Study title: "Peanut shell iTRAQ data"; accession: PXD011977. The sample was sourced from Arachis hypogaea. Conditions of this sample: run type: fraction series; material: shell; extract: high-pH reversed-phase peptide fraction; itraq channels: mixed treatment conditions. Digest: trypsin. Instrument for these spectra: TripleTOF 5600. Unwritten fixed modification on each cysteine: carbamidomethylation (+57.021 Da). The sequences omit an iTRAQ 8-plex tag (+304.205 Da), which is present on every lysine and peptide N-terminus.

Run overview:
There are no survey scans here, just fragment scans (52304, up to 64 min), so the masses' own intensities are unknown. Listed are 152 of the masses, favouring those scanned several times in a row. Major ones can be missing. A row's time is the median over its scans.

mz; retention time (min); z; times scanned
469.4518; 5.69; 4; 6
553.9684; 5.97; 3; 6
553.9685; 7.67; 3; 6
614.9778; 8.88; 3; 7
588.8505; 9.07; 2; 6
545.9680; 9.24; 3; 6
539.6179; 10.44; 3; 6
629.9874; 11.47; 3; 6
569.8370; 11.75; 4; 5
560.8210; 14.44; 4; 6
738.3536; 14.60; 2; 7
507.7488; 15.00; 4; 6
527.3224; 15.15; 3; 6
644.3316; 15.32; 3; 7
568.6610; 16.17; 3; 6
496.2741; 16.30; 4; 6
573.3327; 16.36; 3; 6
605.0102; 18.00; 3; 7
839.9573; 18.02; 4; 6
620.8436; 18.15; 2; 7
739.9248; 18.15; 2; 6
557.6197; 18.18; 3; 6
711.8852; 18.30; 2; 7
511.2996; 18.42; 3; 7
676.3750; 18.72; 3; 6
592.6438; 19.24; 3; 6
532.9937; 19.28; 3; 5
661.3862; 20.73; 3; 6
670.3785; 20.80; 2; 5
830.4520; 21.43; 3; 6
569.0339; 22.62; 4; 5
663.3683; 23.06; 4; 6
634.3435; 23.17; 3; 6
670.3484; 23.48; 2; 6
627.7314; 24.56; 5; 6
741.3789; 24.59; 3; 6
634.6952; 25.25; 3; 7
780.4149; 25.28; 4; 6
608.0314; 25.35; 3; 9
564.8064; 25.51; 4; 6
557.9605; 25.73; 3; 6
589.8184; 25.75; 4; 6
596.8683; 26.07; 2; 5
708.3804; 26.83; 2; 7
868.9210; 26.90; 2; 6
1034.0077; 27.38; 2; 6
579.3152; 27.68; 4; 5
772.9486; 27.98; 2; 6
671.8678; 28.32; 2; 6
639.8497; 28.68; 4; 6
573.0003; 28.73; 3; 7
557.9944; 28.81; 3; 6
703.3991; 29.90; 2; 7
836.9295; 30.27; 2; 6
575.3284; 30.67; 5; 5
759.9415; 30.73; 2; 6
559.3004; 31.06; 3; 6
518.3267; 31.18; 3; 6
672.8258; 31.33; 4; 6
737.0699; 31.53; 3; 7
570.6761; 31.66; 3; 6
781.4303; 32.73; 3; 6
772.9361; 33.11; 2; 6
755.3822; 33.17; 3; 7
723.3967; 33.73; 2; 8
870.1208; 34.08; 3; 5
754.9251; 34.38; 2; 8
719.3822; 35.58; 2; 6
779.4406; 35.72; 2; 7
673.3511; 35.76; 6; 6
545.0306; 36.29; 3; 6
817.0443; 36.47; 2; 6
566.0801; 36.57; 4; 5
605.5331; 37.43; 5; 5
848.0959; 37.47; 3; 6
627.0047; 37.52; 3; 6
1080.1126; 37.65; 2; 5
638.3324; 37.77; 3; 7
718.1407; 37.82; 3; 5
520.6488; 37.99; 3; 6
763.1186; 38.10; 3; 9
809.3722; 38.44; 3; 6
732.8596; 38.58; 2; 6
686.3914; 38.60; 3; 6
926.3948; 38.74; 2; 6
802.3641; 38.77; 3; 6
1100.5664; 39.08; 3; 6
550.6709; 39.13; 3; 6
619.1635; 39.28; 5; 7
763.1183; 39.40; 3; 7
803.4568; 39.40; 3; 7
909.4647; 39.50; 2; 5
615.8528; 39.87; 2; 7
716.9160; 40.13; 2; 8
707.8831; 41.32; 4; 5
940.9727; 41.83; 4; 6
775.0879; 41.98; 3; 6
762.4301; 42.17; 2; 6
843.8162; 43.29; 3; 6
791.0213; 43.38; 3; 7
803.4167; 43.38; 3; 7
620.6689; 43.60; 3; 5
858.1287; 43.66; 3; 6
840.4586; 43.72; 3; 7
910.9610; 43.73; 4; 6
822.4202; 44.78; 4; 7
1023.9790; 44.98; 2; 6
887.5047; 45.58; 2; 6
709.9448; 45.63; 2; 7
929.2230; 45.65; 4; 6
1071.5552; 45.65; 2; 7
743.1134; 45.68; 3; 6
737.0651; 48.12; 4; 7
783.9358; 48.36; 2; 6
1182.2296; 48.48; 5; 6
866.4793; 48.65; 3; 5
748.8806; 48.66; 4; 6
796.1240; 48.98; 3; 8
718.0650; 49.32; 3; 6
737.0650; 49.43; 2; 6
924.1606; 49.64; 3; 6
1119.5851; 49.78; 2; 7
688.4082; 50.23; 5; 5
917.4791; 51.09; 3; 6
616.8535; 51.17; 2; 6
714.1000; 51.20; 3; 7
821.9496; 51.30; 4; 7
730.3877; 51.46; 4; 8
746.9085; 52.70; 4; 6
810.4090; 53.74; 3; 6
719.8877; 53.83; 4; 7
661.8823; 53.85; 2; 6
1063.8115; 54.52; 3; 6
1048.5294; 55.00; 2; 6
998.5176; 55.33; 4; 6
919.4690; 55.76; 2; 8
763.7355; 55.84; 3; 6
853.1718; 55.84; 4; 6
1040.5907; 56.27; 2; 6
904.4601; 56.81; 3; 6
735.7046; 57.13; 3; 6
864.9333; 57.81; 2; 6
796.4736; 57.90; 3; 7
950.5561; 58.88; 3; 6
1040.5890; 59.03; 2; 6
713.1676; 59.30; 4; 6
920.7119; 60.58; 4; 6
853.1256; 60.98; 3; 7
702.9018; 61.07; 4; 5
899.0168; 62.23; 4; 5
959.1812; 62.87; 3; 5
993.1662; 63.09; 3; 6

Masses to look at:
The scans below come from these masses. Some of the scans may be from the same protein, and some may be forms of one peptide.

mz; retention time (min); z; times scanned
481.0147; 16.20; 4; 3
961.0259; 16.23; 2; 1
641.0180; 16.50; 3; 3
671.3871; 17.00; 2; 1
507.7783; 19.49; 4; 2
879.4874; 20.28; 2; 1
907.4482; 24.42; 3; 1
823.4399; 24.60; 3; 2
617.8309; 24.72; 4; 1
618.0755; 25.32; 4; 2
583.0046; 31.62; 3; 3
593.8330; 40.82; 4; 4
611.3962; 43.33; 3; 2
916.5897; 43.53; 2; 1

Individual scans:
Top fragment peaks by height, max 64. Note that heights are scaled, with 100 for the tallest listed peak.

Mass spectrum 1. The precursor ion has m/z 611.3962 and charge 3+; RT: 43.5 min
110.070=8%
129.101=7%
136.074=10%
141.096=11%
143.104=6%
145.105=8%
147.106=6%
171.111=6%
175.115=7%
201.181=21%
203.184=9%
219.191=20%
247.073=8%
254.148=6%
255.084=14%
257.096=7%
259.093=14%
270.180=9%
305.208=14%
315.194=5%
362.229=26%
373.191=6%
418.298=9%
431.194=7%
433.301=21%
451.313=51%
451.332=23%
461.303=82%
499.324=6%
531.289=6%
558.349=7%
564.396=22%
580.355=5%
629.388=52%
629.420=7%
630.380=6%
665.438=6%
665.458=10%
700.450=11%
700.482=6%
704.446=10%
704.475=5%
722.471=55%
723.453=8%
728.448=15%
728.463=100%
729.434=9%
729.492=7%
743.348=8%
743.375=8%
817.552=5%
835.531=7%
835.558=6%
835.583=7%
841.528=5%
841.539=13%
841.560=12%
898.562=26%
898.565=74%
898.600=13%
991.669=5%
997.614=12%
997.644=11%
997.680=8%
Peak annotations: 451.31 -> y1+ +K, 564.40 -> y2+ +I, 665.46 -> y3+ +T, 722.47 -> y4+ +G, 835.56 -> y5+ +L, 362.23 -> b1+ +G, 461.30 -> b2+ +V, 558.35 -> b3+ +P, 629.39 -> b4+ +A, 728.46 -> b5+ +V, 841.54 -> b6+ +I, 898.57 -> b7+ +G, 997.64 -> b8+ +V, 817.55 -> y5-H2O+, 433.30 -> a2+, 171.11 -> int(AV), 270.18 -> int(VIG)
Rank 1: GVPAVIGVLGTIK, 0.99
Source protein: Methyltransferase (Ahy_B03g062566, A0A444ZUP3)

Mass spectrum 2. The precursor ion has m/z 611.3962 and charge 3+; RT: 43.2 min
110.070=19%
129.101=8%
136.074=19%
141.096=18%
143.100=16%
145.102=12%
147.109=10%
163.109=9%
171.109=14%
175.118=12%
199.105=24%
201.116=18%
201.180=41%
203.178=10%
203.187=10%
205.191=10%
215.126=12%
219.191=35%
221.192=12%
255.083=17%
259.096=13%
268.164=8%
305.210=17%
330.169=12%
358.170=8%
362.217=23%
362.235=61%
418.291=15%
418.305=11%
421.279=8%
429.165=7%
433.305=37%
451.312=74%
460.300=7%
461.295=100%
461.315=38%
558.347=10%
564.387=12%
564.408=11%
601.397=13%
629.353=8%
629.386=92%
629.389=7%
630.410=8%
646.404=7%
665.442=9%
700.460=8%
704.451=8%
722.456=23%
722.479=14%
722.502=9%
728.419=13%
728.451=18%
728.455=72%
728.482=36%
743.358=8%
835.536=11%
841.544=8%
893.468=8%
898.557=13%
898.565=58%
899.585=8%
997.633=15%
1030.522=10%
Same precursor as scan 1 and at about the same time. Recurring here: that scan's b5+, b6+, b7+, b8+, y1+, y2+, y3+ and y4+.
Peak annotations: 451.31 -> y1+ +K, 564.41 -> y2+ +I, 665.44 -> y3+ +T, 722.48 -> y4+ +G, 362.24 -> b1+ +G, 461.30 -> b2+ +V, 558.35 -> b3+ +P, 629.39 -> b4+ +A, 728.46 -> b5+ +V, 841.54 -> b6+ +I, 898.57 -> b7+ +G, 997.63 -> b8+ +V, 704.45 -> y4-H2O+, 433.31 -> a2+, 601.40 -> a4+, 700.46 -> a5+, 268.16 -> int(VPA), 305.21 -> whole tag
Rank 1: GVPAVIGVLGTIK, 0.99
Source protein: Methyltransferase (Ahy_B03g062566, A0A444ZUP3)

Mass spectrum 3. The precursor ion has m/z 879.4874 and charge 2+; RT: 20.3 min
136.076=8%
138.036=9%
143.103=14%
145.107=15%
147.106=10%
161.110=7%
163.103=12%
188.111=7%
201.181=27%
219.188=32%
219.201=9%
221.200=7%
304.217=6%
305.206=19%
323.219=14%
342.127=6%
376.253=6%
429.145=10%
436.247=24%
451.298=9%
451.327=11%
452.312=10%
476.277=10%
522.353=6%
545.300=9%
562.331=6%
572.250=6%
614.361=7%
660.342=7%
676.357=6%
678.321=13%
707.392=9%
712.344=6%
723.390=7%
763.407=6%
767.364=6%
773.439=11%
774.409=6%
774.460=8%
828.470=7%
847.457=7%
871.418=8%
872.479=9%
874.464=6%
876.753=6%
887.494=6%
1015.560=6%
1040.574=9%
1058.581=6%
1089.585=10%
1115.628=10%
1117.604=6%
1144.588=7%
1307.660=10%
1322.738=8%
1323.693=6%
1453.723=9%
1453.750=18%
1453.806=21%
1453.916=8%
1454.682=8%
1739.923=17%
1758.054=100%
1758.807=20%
Peak annotations: 451.33 -> y1+ +K, 872.48 -> y4+ +EEY, 1322.74 -> y8+, 436.25 -> b1+ +M, 660.34 -> b3+ +HS, 773.44 -> b4+ +L, 1015.56 -> b6+ +IE, 1144.59 -> b7+ +E, 1307.66 -> b8+ +Y, 136.08 -> immonium Y
Rank 1: MHSLIEEYK, 0.90
Source protein: Sucrose synthase (Ahy_B05g075716, A0A444Z1T8)

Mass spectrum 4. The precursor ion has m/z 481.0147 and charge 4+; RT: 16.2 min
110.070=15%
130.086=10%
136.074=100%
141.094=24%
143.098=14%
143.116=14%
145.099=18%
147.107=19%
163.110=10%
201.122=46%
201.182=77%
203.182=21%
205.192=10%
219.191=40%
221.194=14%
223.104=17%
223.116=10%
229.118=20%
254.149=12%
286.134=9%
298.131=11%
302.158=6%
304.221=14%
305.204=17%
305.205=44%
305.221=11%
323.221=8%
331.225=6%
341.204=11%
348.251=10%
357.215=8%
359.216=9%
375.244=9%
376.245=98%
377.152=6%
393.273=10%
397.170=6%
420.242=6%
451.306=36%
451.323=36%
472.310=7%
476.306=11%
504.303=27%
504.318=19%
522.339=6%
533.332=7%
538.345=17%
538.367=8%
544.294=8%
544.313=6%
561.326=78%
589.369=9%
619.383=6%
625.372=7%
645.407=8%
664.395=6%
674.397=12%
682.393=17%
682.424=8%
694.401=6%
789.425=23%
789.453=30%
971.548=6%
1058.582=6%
Peak annotations: 451.32 -> y1+ +K, 538.35 -> y2+ +S, 625.37 -> y3+ +S, 682.39 -> y4+ +G, 376.25 -> b1+ +A, 504.30 -> b2+ +Q, 561.33 -> b3+ +G, 674.40 -> b4+ +I, 789.45 -> b5+ +D, 664.40 -> y4-H2O+, 544.29 -> b3-NH3+, 971.55 -> b7-H2O+, 1058.58 -> b8-H2O+, 348.25 -> a1+, 476.31 -> a2+, 533.33 -> a3+, 136.07 -> immonium Y
Rank 1: AQGIDLSSYGSSK, 0.99
Source protein: NAD-dependent epimerase/dehydratase domain-containing protein (Ahy_A06g027525, A0A445CNY6)

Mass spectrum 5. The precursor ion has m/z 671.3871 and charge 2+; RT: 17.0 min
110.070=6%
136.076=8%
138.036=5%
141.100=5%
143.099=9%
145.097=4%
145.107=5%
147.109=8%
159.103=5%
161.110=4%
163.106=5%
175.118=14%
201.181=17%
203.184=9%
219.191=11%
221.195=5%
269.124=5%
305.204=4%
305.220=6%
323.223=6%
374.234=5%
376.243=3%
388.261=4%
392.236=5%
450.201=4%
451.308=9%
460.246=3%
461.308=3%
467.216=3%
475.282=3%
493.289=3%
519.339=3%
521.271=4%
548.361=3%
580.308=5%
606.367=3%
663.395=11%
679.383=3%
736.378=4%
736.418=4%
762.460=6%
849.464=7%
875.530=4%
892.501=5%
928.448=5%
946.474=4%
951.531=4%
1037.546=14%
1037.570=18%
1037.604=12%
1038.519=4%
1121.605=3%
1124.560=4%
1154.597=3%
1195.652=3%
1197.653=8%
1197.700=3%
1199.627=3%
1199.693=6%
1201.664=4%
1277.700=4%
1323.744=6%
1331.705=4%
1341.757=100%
Peak annotations: 175.12 -> y1+ +R, 467.22 -> y3+ +YE, 580.31 -> y4+ +I, 679.38 -> y5+ +V, 849.46 -> y7+ +LG, 392.24 -> b1+ +S, 493.29 -> b2+ +T, 606.37 -> b3+ +L, 663.40 -> b4+ +G, 762.46 -> b5+ +V, 875.53 -> b6+ +I, 450.20 -> y3-NH3+, 475.28 -> b2-H2O+, 1341.76 -> p+, 136.08 -> immonium Y
Rank 1: STLGVIYER, 0.90
Source protein: Methyltransferase (Ahy_B03g062566, A0A444ZUP3)

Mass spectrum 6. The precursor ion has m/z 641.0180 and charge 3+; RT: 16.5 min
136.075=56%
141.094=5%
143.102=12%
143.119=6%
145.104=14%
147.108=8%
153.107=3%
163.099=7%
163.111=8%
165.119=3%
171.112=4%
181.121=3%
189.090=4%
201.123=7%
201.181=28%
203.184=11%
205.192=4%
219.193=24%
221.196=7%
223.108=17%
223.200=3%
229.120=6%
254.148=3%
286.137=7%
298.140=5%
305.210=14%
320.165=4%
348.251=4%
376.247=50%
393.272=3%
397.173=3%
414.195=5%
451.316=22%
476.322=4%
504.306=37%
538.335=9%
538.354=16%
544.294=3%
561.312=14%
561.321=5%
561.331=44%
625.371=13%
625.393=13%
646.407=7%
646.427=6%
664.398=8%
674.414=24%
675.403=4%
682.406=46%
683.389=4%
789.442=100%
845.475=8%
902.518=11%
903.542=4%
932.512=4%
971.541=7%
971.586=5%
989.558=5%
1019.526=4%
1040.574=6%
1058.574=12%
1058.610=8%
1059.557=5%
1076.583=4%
Same neutral mass as scan 4, at another charge and at about the same time. Shared peaks include that scan's b1+, b2+, b3+, b5+, y1+, y2+ and y4+.
Peak annotations: 451.32 -> y1+ +K, 538.35 -> y2+ +S, 625.39 -> y3+ +S, 682.41 -> y4+ +G, 845.48 -> y5+ +Y, 932.51 -> y6+ +S, 1019.53 -> y7+ +S, 376.25 -> b1+ +A, 504.31 -> b2+ +Q, 561.33 -> b3+ +G, 674.41 -> b4+ +I, 789.44 -> b5+ +D, 902.52 -> b6+ +L, 989.56 -> b7+ +S, 1076.58 -> b8+ +S, 664.40 -> y4-H2O+, 544.29 -> b3-NH3+, 971.54 -> b7-H2O+, 1058.57 -> b8-H2O+, 1059.56 -> b8-NH3+, 348.25 -> a1+, 476.32 -> a2+, 143.12 -> int(GI-CO), 171.11 -> int(GI), 201.12 -> int(LS), 229.12 -> int(ID), 136.08 -> immonium Y
Rank 1: AQGIDLSSYGSSK, 0.99
Source protein: NAD-dependent epimerase/dehydratase domain-containing protein (Ahy_A06g027525, A0A445CNY6)

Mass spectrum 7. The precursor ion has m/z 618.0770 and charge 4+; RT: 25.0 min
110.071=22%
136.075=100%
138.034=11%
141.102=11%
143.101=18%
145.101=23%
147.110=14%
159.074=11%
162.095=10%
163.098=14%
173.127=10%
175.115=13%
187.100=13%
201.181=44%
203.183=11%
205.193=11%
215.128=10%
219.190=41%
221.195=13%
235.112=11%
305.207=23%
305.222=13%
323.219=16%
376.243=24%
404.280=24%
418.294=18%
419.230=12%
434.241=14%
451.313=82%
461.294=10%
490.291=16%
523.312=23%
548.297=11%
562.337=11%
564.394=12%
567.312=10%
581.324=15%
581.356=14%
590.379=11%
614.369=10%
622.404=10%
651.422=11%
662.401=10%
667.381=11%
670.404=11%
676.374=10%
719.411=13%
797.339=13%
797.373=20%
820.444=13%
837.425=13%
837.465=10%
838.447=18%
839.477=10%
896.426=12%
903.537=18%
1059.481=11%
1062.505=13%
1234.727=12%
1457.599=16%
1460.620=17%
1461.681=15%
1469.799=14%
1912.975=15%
Peak annotations: 451.31 -> y1+ +K, 564.39 -> y2+ +L, 651.42 -> y3+ +S, 376.24 -> b1+ +A, 523.31 -> b2+ +F, 838.45 -> b5+ +VSE, 820.44 -> b5-H2O+, 136.08 -> immonium Y, 305.21 -> whole tag
Rank 1: AFVSEYAVTGSDAGTGSLK via the M+1 peak, 0.80
Source protein: non-reducing end alpha-L-arabinofuranosidase (Ahy_A06g028806, A0A445CRN7), if the peptide is right

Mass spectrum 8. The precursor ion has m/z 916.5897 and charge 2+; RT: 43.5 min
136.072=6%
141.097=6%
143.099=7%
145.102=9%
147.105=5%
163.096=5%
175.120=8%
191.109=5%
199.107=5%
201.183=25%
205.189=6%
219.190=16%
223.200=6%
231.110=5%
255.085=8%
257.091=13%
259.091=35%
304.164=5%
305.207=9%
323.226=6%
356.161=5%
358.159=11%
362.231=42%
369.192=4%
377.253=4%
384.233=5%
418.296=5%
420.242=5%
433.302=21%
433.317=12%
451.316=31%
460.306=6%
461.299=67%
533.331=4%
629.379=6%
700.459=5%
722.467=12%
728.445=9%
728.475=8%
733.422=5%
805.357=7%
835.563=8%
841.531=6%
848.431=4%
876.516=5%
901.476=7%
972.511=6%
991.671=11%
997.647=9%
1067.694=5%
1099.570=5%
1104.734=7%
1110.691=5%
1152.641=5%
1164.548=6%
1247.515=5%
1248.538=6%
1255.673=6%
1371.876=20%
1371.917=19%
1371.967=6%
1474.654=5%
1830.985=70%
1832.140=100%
The same neutral mass as scan 1, in a different charge state and at about the same time. The peaks in common include that scan's b1+, b2+, b5+, b6+, b8+, y1+, y4+ and y5+.
Peak annotations: 451.32 -> y1+ +K, 722.47 -> y4+ +GTI, 835.56 -> y5+ +L, 1104.73 -> y8+ +IGV, 1371.88 -> y11+ +PAV, 362.23 -> b1+ +G, 461.30 -> b2+ +V, 728.48 -> b5+ +PAV, 841.53 -> b6+ +I, 997.65 -> b8+ +GV, 433.30 -> a2+, 700.46 -> a5+
Rank 1: GVPAVIGVLGTIK, 0.99
Source protein: Methyltransferase (Ahy_B03g062566, A0A444ZUP3)

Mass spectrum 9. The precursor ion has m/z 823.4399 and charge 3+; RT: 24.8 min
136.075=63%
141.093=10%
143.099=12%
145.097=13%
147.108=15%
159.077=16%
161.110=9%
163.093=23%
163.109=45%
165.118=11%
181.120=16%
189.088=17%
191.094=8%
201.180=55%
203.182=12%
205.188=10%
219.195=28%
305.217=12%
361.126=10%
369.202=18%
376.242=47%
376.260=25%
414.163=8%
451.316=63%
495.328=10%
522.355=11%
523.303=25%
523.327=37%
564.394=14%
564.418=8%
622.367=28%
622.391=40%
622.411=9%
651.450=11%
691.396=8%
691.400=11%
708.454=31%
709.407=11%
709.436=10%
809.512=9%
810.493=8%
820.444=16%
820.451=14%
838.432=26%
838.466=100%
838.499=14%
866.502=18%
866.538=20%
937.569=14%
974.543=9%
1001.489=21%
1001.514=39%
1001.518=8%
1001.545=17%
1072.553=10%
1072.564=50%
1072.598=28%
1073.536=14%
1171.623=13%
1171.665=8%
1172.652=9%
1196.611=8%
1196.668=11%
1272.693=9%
Peak annotations: 451.32 -> y1+ +K, 564.39 -> y2+ +L, 708.45 -> y4+ +GS, 809.51 -> y5+ +T, 866.54 -> y6+ +G, 937.57 -> y7+ +A, 523.33 -> b2+ +AF, 622.39 -> b3+ +V, 709.41 -> b4+ +S, 838.47 -> b5+ +E, 1001.52 -> b6+ +Y, 1072.56 -> b7+ +A, 1171.62 -> b8+ +V, 1272.69 -> b9+ +T, 691.40 -> b4-H2O+, 820.45 -> b5-H2O+, 495.33 -> a2+, 136.08 -> immonium Y
Rank 1: AFVSEYAVTGSDAGTGSLK, 0.99
Source protein: non-reducing end alpha-L-arabinofuranosidase (Ahy_A06g028806, A0A445CRN7)

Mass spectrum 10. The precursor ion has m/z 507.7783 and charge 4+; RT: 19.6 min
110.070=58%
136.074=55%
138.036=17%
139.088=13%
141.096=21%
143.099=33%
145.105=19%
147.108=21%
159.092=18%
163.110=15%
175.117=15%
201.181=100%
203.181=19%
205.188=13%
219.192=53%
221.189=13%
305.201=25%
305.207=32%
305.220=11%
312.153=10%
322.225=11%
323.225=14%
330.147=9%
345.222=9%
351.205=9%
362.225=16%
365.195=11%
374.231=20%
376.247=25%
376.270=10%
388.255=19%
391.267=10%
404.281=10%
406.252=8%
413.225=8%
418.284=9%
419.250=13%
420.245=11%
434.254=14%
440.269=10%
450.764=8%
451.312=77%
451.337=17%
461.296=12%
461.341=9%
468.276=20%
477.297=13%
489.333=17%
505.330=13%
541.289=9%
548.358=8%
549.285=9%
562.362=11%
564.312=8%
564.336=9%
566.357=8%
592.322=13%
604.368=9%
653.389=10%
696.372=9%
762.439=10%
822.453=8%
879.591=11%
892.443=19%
Peak annotations: 451.31 -> y1+ +K, 406.25 -> b1+ +T, 592.32 -> b3+ +EG, 365.20 -> b4++ +H, 892.44 -> b5+ +Y, 696.37 -> b10++, 564.34 -> a3+, 110.07 -> immonium H, 136.07 -> immonium Y, 159.09 -> immonium W
Rank 1: TEGHYIIASDWK, 0.99
Source protein: NAD-dependent epimerase/dehydratase domain-containing protein (Ahy_A06g027525, A0A445CNY6)

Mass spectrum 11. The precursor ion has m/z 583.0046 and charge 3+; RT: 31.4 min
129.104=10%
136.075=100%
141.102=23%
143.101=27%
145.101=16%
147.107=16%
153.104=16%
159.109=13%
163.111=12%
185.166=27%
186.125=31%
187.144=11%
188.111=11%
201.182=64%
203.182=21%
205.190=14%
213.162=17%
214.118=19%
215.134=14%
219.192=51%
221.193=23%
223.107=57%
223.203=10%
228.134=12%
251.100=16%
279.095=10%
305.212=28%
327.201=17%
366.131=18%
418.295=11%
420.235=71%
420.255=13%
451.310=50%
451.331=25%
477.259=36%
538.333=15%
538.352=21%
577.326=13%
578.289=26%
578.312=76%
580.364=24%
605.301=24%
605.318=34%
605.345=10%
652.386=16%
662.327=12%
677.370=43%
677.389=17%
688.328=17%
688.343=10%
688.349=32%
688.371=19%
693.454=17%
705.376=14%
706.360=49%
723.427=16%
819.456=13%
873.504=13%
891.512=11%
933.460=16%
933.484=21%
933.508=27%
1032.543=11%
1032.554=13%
Peak annotations: 451.31 -> y1+ +K, 580.36 -> y2+ +E, 693.45 -> y3+ +L, 578.31 -> b3+ +SAD, 677.37 -> b4+ +V, 891.51 -> b6+ +LT, 873.50 -> b6-H2O+, 577.33 -> p-NH3+++, 136.08 -> immonium Y, 305.21 -> whole tag
Rank 1: SADVLTYLEK, 0.95
Source protein: Uncharacterized protein (Ahy_B01g055337, A0A445AVY8)

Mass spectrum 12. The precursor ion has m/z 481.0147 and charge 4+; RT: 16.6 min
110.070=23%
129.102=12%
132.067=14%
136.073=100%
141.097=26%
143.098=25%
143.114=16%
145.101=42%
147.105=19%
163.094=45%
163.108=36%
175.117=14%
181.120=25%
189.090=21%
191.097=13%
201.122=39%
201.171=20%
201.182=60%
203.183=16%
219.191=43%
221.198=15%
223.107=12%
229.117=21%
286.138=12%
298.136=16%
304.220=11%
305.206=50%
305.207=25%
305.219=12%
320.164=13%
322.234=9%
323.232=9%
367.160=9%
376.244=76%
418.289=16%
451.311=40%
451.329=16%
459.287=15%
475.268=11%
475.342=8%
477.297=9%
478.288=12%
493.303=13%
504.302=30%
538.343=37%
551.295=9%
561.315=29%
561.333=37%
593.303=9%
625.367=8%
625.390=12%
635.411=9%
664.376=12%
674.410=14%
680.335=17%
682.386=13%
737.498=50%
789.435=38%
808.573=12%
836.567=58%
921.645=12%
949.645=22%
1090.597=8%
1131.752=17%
Same precursor as scan 4 and at about the same time. Recurring here: that scan's b1+, b2+, b3+, b4+, b5+, y1+, y2+ and y4+.
Peak annotations: 451.31 -> y1+ +K, 538.34 -> y2+ +S, 625.39 -> y3+ +S, 682.39 -> y4+ +G, 376.24 -> b1+ +A, 504.30 -> b2+ +Q, 561.33 -> b3+ +G, 674.41 -> b4+ +I, 789.44 -> b5+ +D, 664.38 -> y4-H2O+, 286.14 -> int(GID), 136.07 -> immonium Y, 305.21 -> whole tag
Rank 1: AQGIDLSSYGSSK, 0.99
Source protein: NAD-dependent epimerase/dehydratase domain-containing protein (Ahy_A06g027525, A0A445CNY6)

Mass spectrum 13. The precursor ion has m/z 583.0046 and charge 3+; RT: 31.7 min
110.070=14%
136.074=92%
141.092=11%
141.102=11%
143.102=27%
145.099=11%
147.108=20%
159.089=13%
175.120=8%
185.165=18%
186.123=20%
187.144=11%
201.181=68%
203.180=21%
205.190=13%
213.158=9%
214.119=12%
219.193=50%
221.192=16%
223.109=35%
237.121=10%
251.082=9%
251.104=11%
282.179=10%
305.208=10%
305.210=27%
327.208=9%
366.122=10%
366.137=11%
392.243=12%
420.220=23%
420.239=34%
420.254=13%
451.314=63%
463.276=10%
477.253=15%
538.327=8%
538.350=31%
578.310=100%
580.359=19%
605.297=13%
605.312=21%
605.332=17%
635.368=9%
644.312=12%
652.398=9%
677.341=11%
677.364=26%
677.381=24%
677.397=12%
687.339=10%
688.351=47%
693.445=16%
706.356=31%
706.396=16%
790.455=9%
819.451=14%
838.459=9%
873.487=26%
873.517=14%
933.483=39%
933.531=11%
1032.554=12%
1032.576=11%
The same precursor as scan 11 and at about the same time. The peaks in common include that scan's b3+, b4+, y1+, y2+ and y3+.
Peak annotations: 451.31 -> y1+ +K, 580.36 -> y2+ +E, 693.45 -> y3+ +L, 392.24 -> b1+ +S, 463.28 -> b2+ +A, 578.31 -> b3+ +D, 677.38 -> b4+ +V, 790.46 -> b5+ +L, 420.24 -> y4-NH3++, 873.49 -> b6-H2O+, 136.07 -> immonium Y, 305.21 -> whole tag
Rank 1: SADVLTYLEK, 0.99
Source protein: Uncharacterized protein (Ahy_B01g055337, A0A445AVY8)

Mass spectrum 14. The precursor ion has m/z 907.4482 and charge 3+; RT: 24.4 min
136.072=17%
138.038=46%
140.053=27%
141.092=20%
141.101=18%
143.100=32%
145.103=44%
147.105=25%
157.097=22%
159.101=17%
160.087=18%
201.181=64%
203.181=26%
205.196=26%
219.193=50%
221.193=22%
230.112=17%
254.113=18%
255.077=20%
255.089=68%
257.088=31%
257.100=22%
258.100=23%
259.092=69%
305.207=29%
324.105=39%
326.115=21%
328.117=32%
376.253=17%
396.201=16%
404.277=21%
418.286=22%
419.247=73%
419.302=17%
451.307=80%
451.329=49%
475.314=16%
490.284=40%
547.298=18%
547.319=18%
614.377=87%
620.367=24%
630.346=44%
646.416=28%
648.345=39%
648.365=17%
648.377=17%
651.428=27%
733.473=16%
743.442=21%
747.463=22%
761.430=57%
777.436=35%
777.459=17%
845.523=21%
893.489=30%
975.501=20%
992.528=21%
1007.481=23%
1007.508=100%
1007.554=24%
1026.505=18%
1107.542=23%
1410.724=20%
Peak annotations: 451.31 -> y1+ +K, 614.38 -> y2+ +Y, 777.44 -> y3+ +Y, 992.53 -> y5+ +NT, 1107.54 -> y6+ +D, 419.25 -> b1+ +N, 490.28 -> b2+ +A, 547.32 -> b3+ +G, 648.37 -> b4+ +T, 761.43 -> b5+ +I, 1007.51 -> b7+ +MD, 975.50 -> y5-NH3+, 630.35 -> b4-H2O+, 743.44 -> b5-H2O+, 620.37 -> a4+, 230.11 -> int(AGT), 136.07 -> immonium Y
Rank 1: NAGTIMDPSSTSFDNTYYK, 0.90
Source protein: Peroxidase (Ahy_Scaffold1g107154, A0A444WUN0)

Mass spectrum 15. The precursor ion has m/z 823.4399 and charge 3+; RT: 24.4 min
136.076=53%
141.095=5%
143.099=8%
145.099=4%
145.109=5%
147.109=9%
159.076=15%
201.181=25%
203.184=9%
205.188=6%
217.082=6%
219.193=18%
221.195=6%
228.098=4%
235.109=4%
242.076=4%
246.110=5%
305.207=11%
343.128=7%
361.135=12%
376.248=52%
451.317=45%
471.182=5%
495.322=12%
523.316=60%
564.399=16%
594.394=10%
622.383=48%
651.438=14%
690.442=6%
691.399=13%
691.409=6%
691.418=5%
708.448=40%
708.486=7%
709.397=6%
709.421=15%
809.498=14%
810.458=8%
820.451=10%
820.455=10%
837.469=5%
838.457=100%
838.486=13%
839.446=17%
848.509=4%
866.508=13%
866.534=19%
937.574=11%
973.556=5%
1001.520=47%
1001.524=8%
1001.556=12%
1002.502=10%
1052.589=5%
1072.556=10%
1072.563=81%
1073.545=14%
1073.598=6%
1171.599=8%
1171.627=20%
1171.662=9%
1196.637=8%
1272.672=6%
Same precursor as scan 9 and at about the same time. Recurring here: scan 9's b8+, b9+, y1+, y2+, y4+, y5+, y6+ and y7+.
Peak annotations: 451.32 -> y1+ +K, 564.40 -> y2+ +L, 651.44 -> y3+ +S, 708.45 -> y4+ +G, 809.50 -> y5+ +T, 866.53 -> y6+ +G, 937.57 -> y7+ +A, 1052.59 -> y8+ +D, 1196.64 -> y10+ +GS, 376.25 -> b1+ +A, 523.32 -> b2+ +F, 622.38 -> b3+ +V, 709.42 -> b4+ +S, 838.46 -> b5+ +E, 1001.52 -> b6+ +Y, 1072.56 -> b7+ +A, 1171.63 -> b8+ +V, 1272.67 -> b9+ +T, 690.44 -> y4-H2O+, 691.42 -> y4-NH3+, 848.51 -> y6-H2O+, 691.41 -> b4-H2O+, 820.45 -> b5-H2O+, 495.32 -> a2+, 594.39 -> a3+, 159.08 -> int(TG), 217.08 -> int(SE), 228.10 -> int(TGS-H2O), 246.11 -> int(TGS), 361.14 -> int(TGSD), 136.08 -> immonium Y
Rank 1: AFVSEYAVTGSDAGTGSLK, 0.99
Source protein: non-reducing end alpha-L-arabinofuranosidase (Ahy_A06g028806, A0A445CRN7)

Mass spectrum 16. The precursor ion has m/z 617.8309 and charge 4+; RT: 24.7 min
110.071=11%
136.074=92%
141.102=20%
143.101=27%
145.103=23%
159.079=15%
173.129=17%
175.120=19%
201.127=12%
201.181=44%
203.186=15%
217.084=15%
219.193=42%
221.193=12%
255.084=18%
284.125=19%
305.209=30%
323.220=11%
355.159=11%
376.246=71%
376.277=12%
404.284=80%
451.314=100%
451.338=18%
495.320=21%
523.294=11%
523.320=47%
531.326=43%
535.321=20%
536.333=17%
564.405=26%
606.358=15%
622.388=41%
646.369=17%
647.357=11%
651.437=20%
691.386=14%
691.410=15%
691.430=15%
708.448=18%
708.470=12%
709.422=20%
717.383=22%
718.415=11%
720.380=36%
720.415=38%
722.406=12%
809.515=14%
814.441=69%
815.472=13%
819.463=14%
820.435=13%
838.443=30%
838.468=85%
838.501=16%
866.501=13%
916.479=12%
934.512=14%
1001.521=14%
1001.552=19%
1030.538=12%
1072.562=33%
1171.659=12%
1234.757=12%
The same neutral mass as scan 9, at another charge and at about the same time. Recurring here: scan 9's b4+, b5+, b6+, b7+, y1+, y2+, y4+ and y5+.
Peak annotations: 451.31 -> y1+ +K, 564.41 -> y2+ +L, 651.44 -> y3+ +S, 708.45 -> y4+ +G, 809.52 -> y5+ +T, 376.25 -> b1+ +A, 523.32 -> b2+ +F, 622.39 -> b3+ +V, 709.42 -> b4+ +S, 838.47 -> b5+ +E, 1001.52 -> b6+ +Y, 1072.56 -> b7+ +A, 691.43 -> y4-NH3+, 691.41 -> b4-H2O+, 820.44 -> b5-H2O+, 495.32 -> a2+, 136.07 -> immonium Y
Rank 1: AFVSEYAVTGSDAGTGSLK, 0.99
Source protein: non-reducing end alpha-L-arabinofuranosidase (Ahy_A06g028806, A0A445CRN7)

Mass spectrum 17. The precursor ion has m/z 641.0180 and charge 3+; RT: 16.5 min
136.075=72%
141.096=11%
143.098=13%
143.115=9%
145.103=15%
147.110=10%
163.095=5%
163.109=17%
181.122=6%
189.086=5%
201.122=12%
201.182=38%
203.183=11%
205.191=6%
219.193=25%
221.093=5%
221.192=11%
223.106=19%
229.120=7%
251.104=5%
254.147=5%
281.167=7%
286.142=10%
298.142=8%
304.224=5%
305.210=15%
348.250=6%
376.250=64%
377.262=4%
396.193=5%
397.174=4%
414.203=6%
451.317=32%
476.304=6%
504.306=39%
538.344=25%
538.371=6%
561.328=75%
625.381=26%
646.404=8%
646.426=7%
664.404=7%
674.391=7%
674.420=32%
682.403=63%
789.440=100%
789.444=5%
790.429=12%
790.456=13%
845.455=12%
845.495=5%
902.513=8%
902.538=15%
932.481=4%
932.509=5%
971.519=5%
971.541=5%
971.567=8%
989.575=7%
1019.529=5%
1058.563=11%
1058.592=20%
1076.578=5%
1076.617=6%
Same precursor as scan 6 and at about the same time. Recurring here: scan 6's b6+, b8+, y1+, y2+, y3+, y4+, y6+ and y7+.
Peak annotations: 451.32 -> y1+ +K, 538.34 -> y2+ +S, 625.38 -> y3+ +S, 682.40 -> y4+ +G, 845.46 -> y5+ +Y, 932.51 -> y6+ +S, 1019.53 -> y7+ +S, 376.25 -> b1+ +A, 504.31 -> b2+ +Q, 561.33 -> b3+ +G, 674.42 -> b4+ +I, 789.44 -> b5+ +D, 902.51 -> b6+ +L, 1076.58 -> b8+ +SS, 664.40 -> y4-H2O+, 971.54 -> b7-H2O+, 1058.59 -> b8-H2O+, 348.25 -> a1+, 476.30 -> a2+, 201.12 -> int(LS), 221.09 -> int(YG), 223.11 -> int(SY-CO), 229.12 -> int(ID), 251.10 -> int(SY), 136.08 -> immonium Y, 305.21 -> whole tag
Rank 1: AQGIDLSSYGSSK, 0.99
Source protein: NAD-dependent epimerase/dehydratase domain-containing protein (Ahy_A06g027525, A0A445CNY6)

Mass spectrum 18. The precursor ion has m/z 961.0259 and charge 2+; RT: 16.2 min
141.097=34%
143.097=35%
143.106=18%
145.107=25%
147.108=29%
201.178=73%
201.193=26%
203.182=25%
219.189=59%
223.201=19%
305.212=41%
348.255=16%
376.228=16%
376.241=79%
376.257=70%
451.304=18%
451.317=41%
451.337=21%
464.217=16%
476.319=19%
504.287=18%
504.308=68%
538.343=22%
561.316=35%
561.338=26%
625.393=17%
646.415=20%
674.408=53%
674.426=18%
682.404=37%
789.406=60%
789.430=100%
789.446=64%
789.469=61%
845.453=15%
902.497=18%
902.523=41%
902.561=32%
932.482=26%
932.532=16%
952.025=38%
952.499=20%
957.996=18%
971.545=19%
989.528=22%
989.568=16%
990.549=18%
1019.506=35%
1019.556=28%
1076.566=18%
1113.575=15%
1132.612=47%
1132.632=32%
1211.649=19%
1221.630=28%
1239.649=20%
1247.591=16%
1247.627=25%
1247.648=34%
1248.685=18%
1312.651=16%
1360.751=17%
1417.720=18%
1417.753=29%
The same neutral mass as scan 6, at another charge and at about the same time. Recurring here: scan 6's b4+, b5+, b6+, b7+, y1+, y2+, y3+ and y4+.
Peak annotations: 451.32 -> y1+ +K, 538.34 -> y2+ +S, 625.39 -> y3+ +S, 682.40 -> y4+ +G, 845.45 -> y5+ +Y, 932.48 -> y6+ +S, 1132.61 -> y8+ +LS, 1247.65 -> y9+ +D, 1360.75 -> y10+ +I, 1417.75 -> y11+ +G, 376.26 -> b1+ +A, 504.31 -> b2+ +Q, 561.34 -> b3+ +G, 674.41 -> b4+ +I, 789.45 -> b5+ +D, 902.52 -> b6+ +L, 989.57 -> b7+ +S, 1239.65 -> b9+ +SY, 971.55 -> b7-H2O+, 1221.63 -> b9-H2O+, 348.26 -> a1+, 476.32 -> a2+, 646.42 -> a4+, 952.03 -> p-H2O++, 952.50 -> p-NH3++, 305.21 -> whole tag
Rank 1: AQGIDLSSYGSSK, 0.99
Source protein: NAD-dependent epimerase/dehydratase domain-containing protein (Ahy_A06g027525, A0A445CNY6)

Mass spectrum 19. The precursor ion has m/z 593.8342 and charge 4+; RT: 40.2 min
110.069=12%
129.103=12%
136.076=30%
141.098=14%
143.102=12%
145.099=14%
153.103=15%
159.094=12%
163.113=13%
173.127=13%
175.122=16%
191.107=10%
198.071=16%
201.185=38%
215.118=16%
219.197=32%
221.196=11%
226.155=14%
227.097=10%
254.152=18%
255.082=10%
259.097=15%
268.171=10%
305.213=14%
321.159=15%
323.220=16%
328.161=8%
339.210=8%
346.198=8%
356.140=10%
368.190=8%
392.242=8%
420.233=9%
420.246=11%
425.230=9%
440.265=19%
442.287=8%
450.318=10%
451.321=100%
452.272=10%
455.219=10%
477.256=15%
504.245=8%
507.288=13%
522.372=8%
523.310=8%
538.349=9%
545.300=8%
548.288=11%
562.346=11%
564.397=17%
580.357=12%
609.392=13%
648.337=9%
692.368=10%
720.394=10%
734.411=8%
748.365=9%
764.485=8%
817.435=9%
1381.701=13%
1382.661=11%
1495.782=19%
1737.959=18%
Peak annotations: 451.32 -> y1+ +K, 523.31 -> b2+ +AF, 268.17 -> y2-NH3++, 305.21 -> whole tag
Rank 1: AFSVAVGLGQVNSNGDTK, 0.55 or DLDYIGRDELLEALK via the M+1 peak, 0.10
The evidence is split between these peptides.
Source protein: Uncharacterized protein (Ahy_B01g055337, A0A445AVY8), if the peptide is right

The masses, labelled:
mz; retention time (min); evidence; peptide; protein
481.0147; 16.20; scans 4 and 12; AQGIDLSSYGSSK; NAD-dependent epimerase/dehydratase domain-containing protein (A0A445CNY6)
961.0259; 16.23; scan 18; AQGIDLSSYGSSK; NAD-dependent epimerase/dehydratase domain-containing protein (A0A445CNY6)
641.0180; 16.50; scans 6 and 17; AQGIDLSSYGSSK; NAD-dependent epimerase/dehydratase domain-containing protein (A0A445CNY6)
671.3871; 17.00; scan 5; STLGVIYER; Methyltransferase (A0A444ZUP3)
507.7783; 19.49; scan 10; TEGHYIIASDWK; NAD-dependent epimerase/dehydratase domain-containing protein (A0A445CNY6)
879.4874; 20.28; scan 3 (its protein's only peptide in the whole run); MHSLIEEYK; Sucrose synthase (A0A444Z1T8) (rests on one peptide)
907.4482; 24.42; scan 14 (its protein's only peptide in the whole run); NAGTIMDPSSTSFDNTYYK; Peroxidase (A0A444WUN0) (rests on one peptide)
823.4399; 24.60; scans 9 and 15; AFVSEYAVTGSDAGTGSLK; non-reducing end alpha-L-arabinofuranosidase (A0A445CRN7)
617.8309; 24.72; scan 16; AFVSEYAVTGSDAGTGSLK; non-reducing end alpha-L-arabinofuranosidase (A0A445CRN7)
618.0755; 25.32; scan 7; AFVSEYAVTGSDAGTGSLK via the M+1 peak (uncertain); non-reducing end alpha-L-arabinofuranosidase (A0A445CRN7), if the peptide is right
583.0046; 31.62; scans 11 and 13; SADVLTYLEK; Uncharacterized protein (A0A445AVY8)
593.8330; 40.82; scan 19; AFSVAVGLGQVNSNGDTK (uncertain); Uncharacterized protein (A0A445AVY8), if the peptide is right
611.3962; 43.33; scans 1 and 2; GVPAVIGVLGTIK; Methyltransferase (A0A444ZUP3)
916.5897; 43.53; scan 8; GVPAVIGVLGTIK; Methyltransferase (A0A444ZUP3)

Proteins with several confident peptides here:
- Scans 1, 2, 5 and 8: 2 peptides of Methyltransferase (Ahy_B03g062566, A0A444ZUP3). These scans cover residues 250-262 and 491-499 of its 610 residues.
- Scans 4, 6, 10, 12, 17 and 18: 2 peptides of NAD-dependent epimerase/dehydratase domain-containing protein (Ahy_A06g027525, A0A445CNY6). These scans cover residues 49-60 and 344-356 of its 376 residues.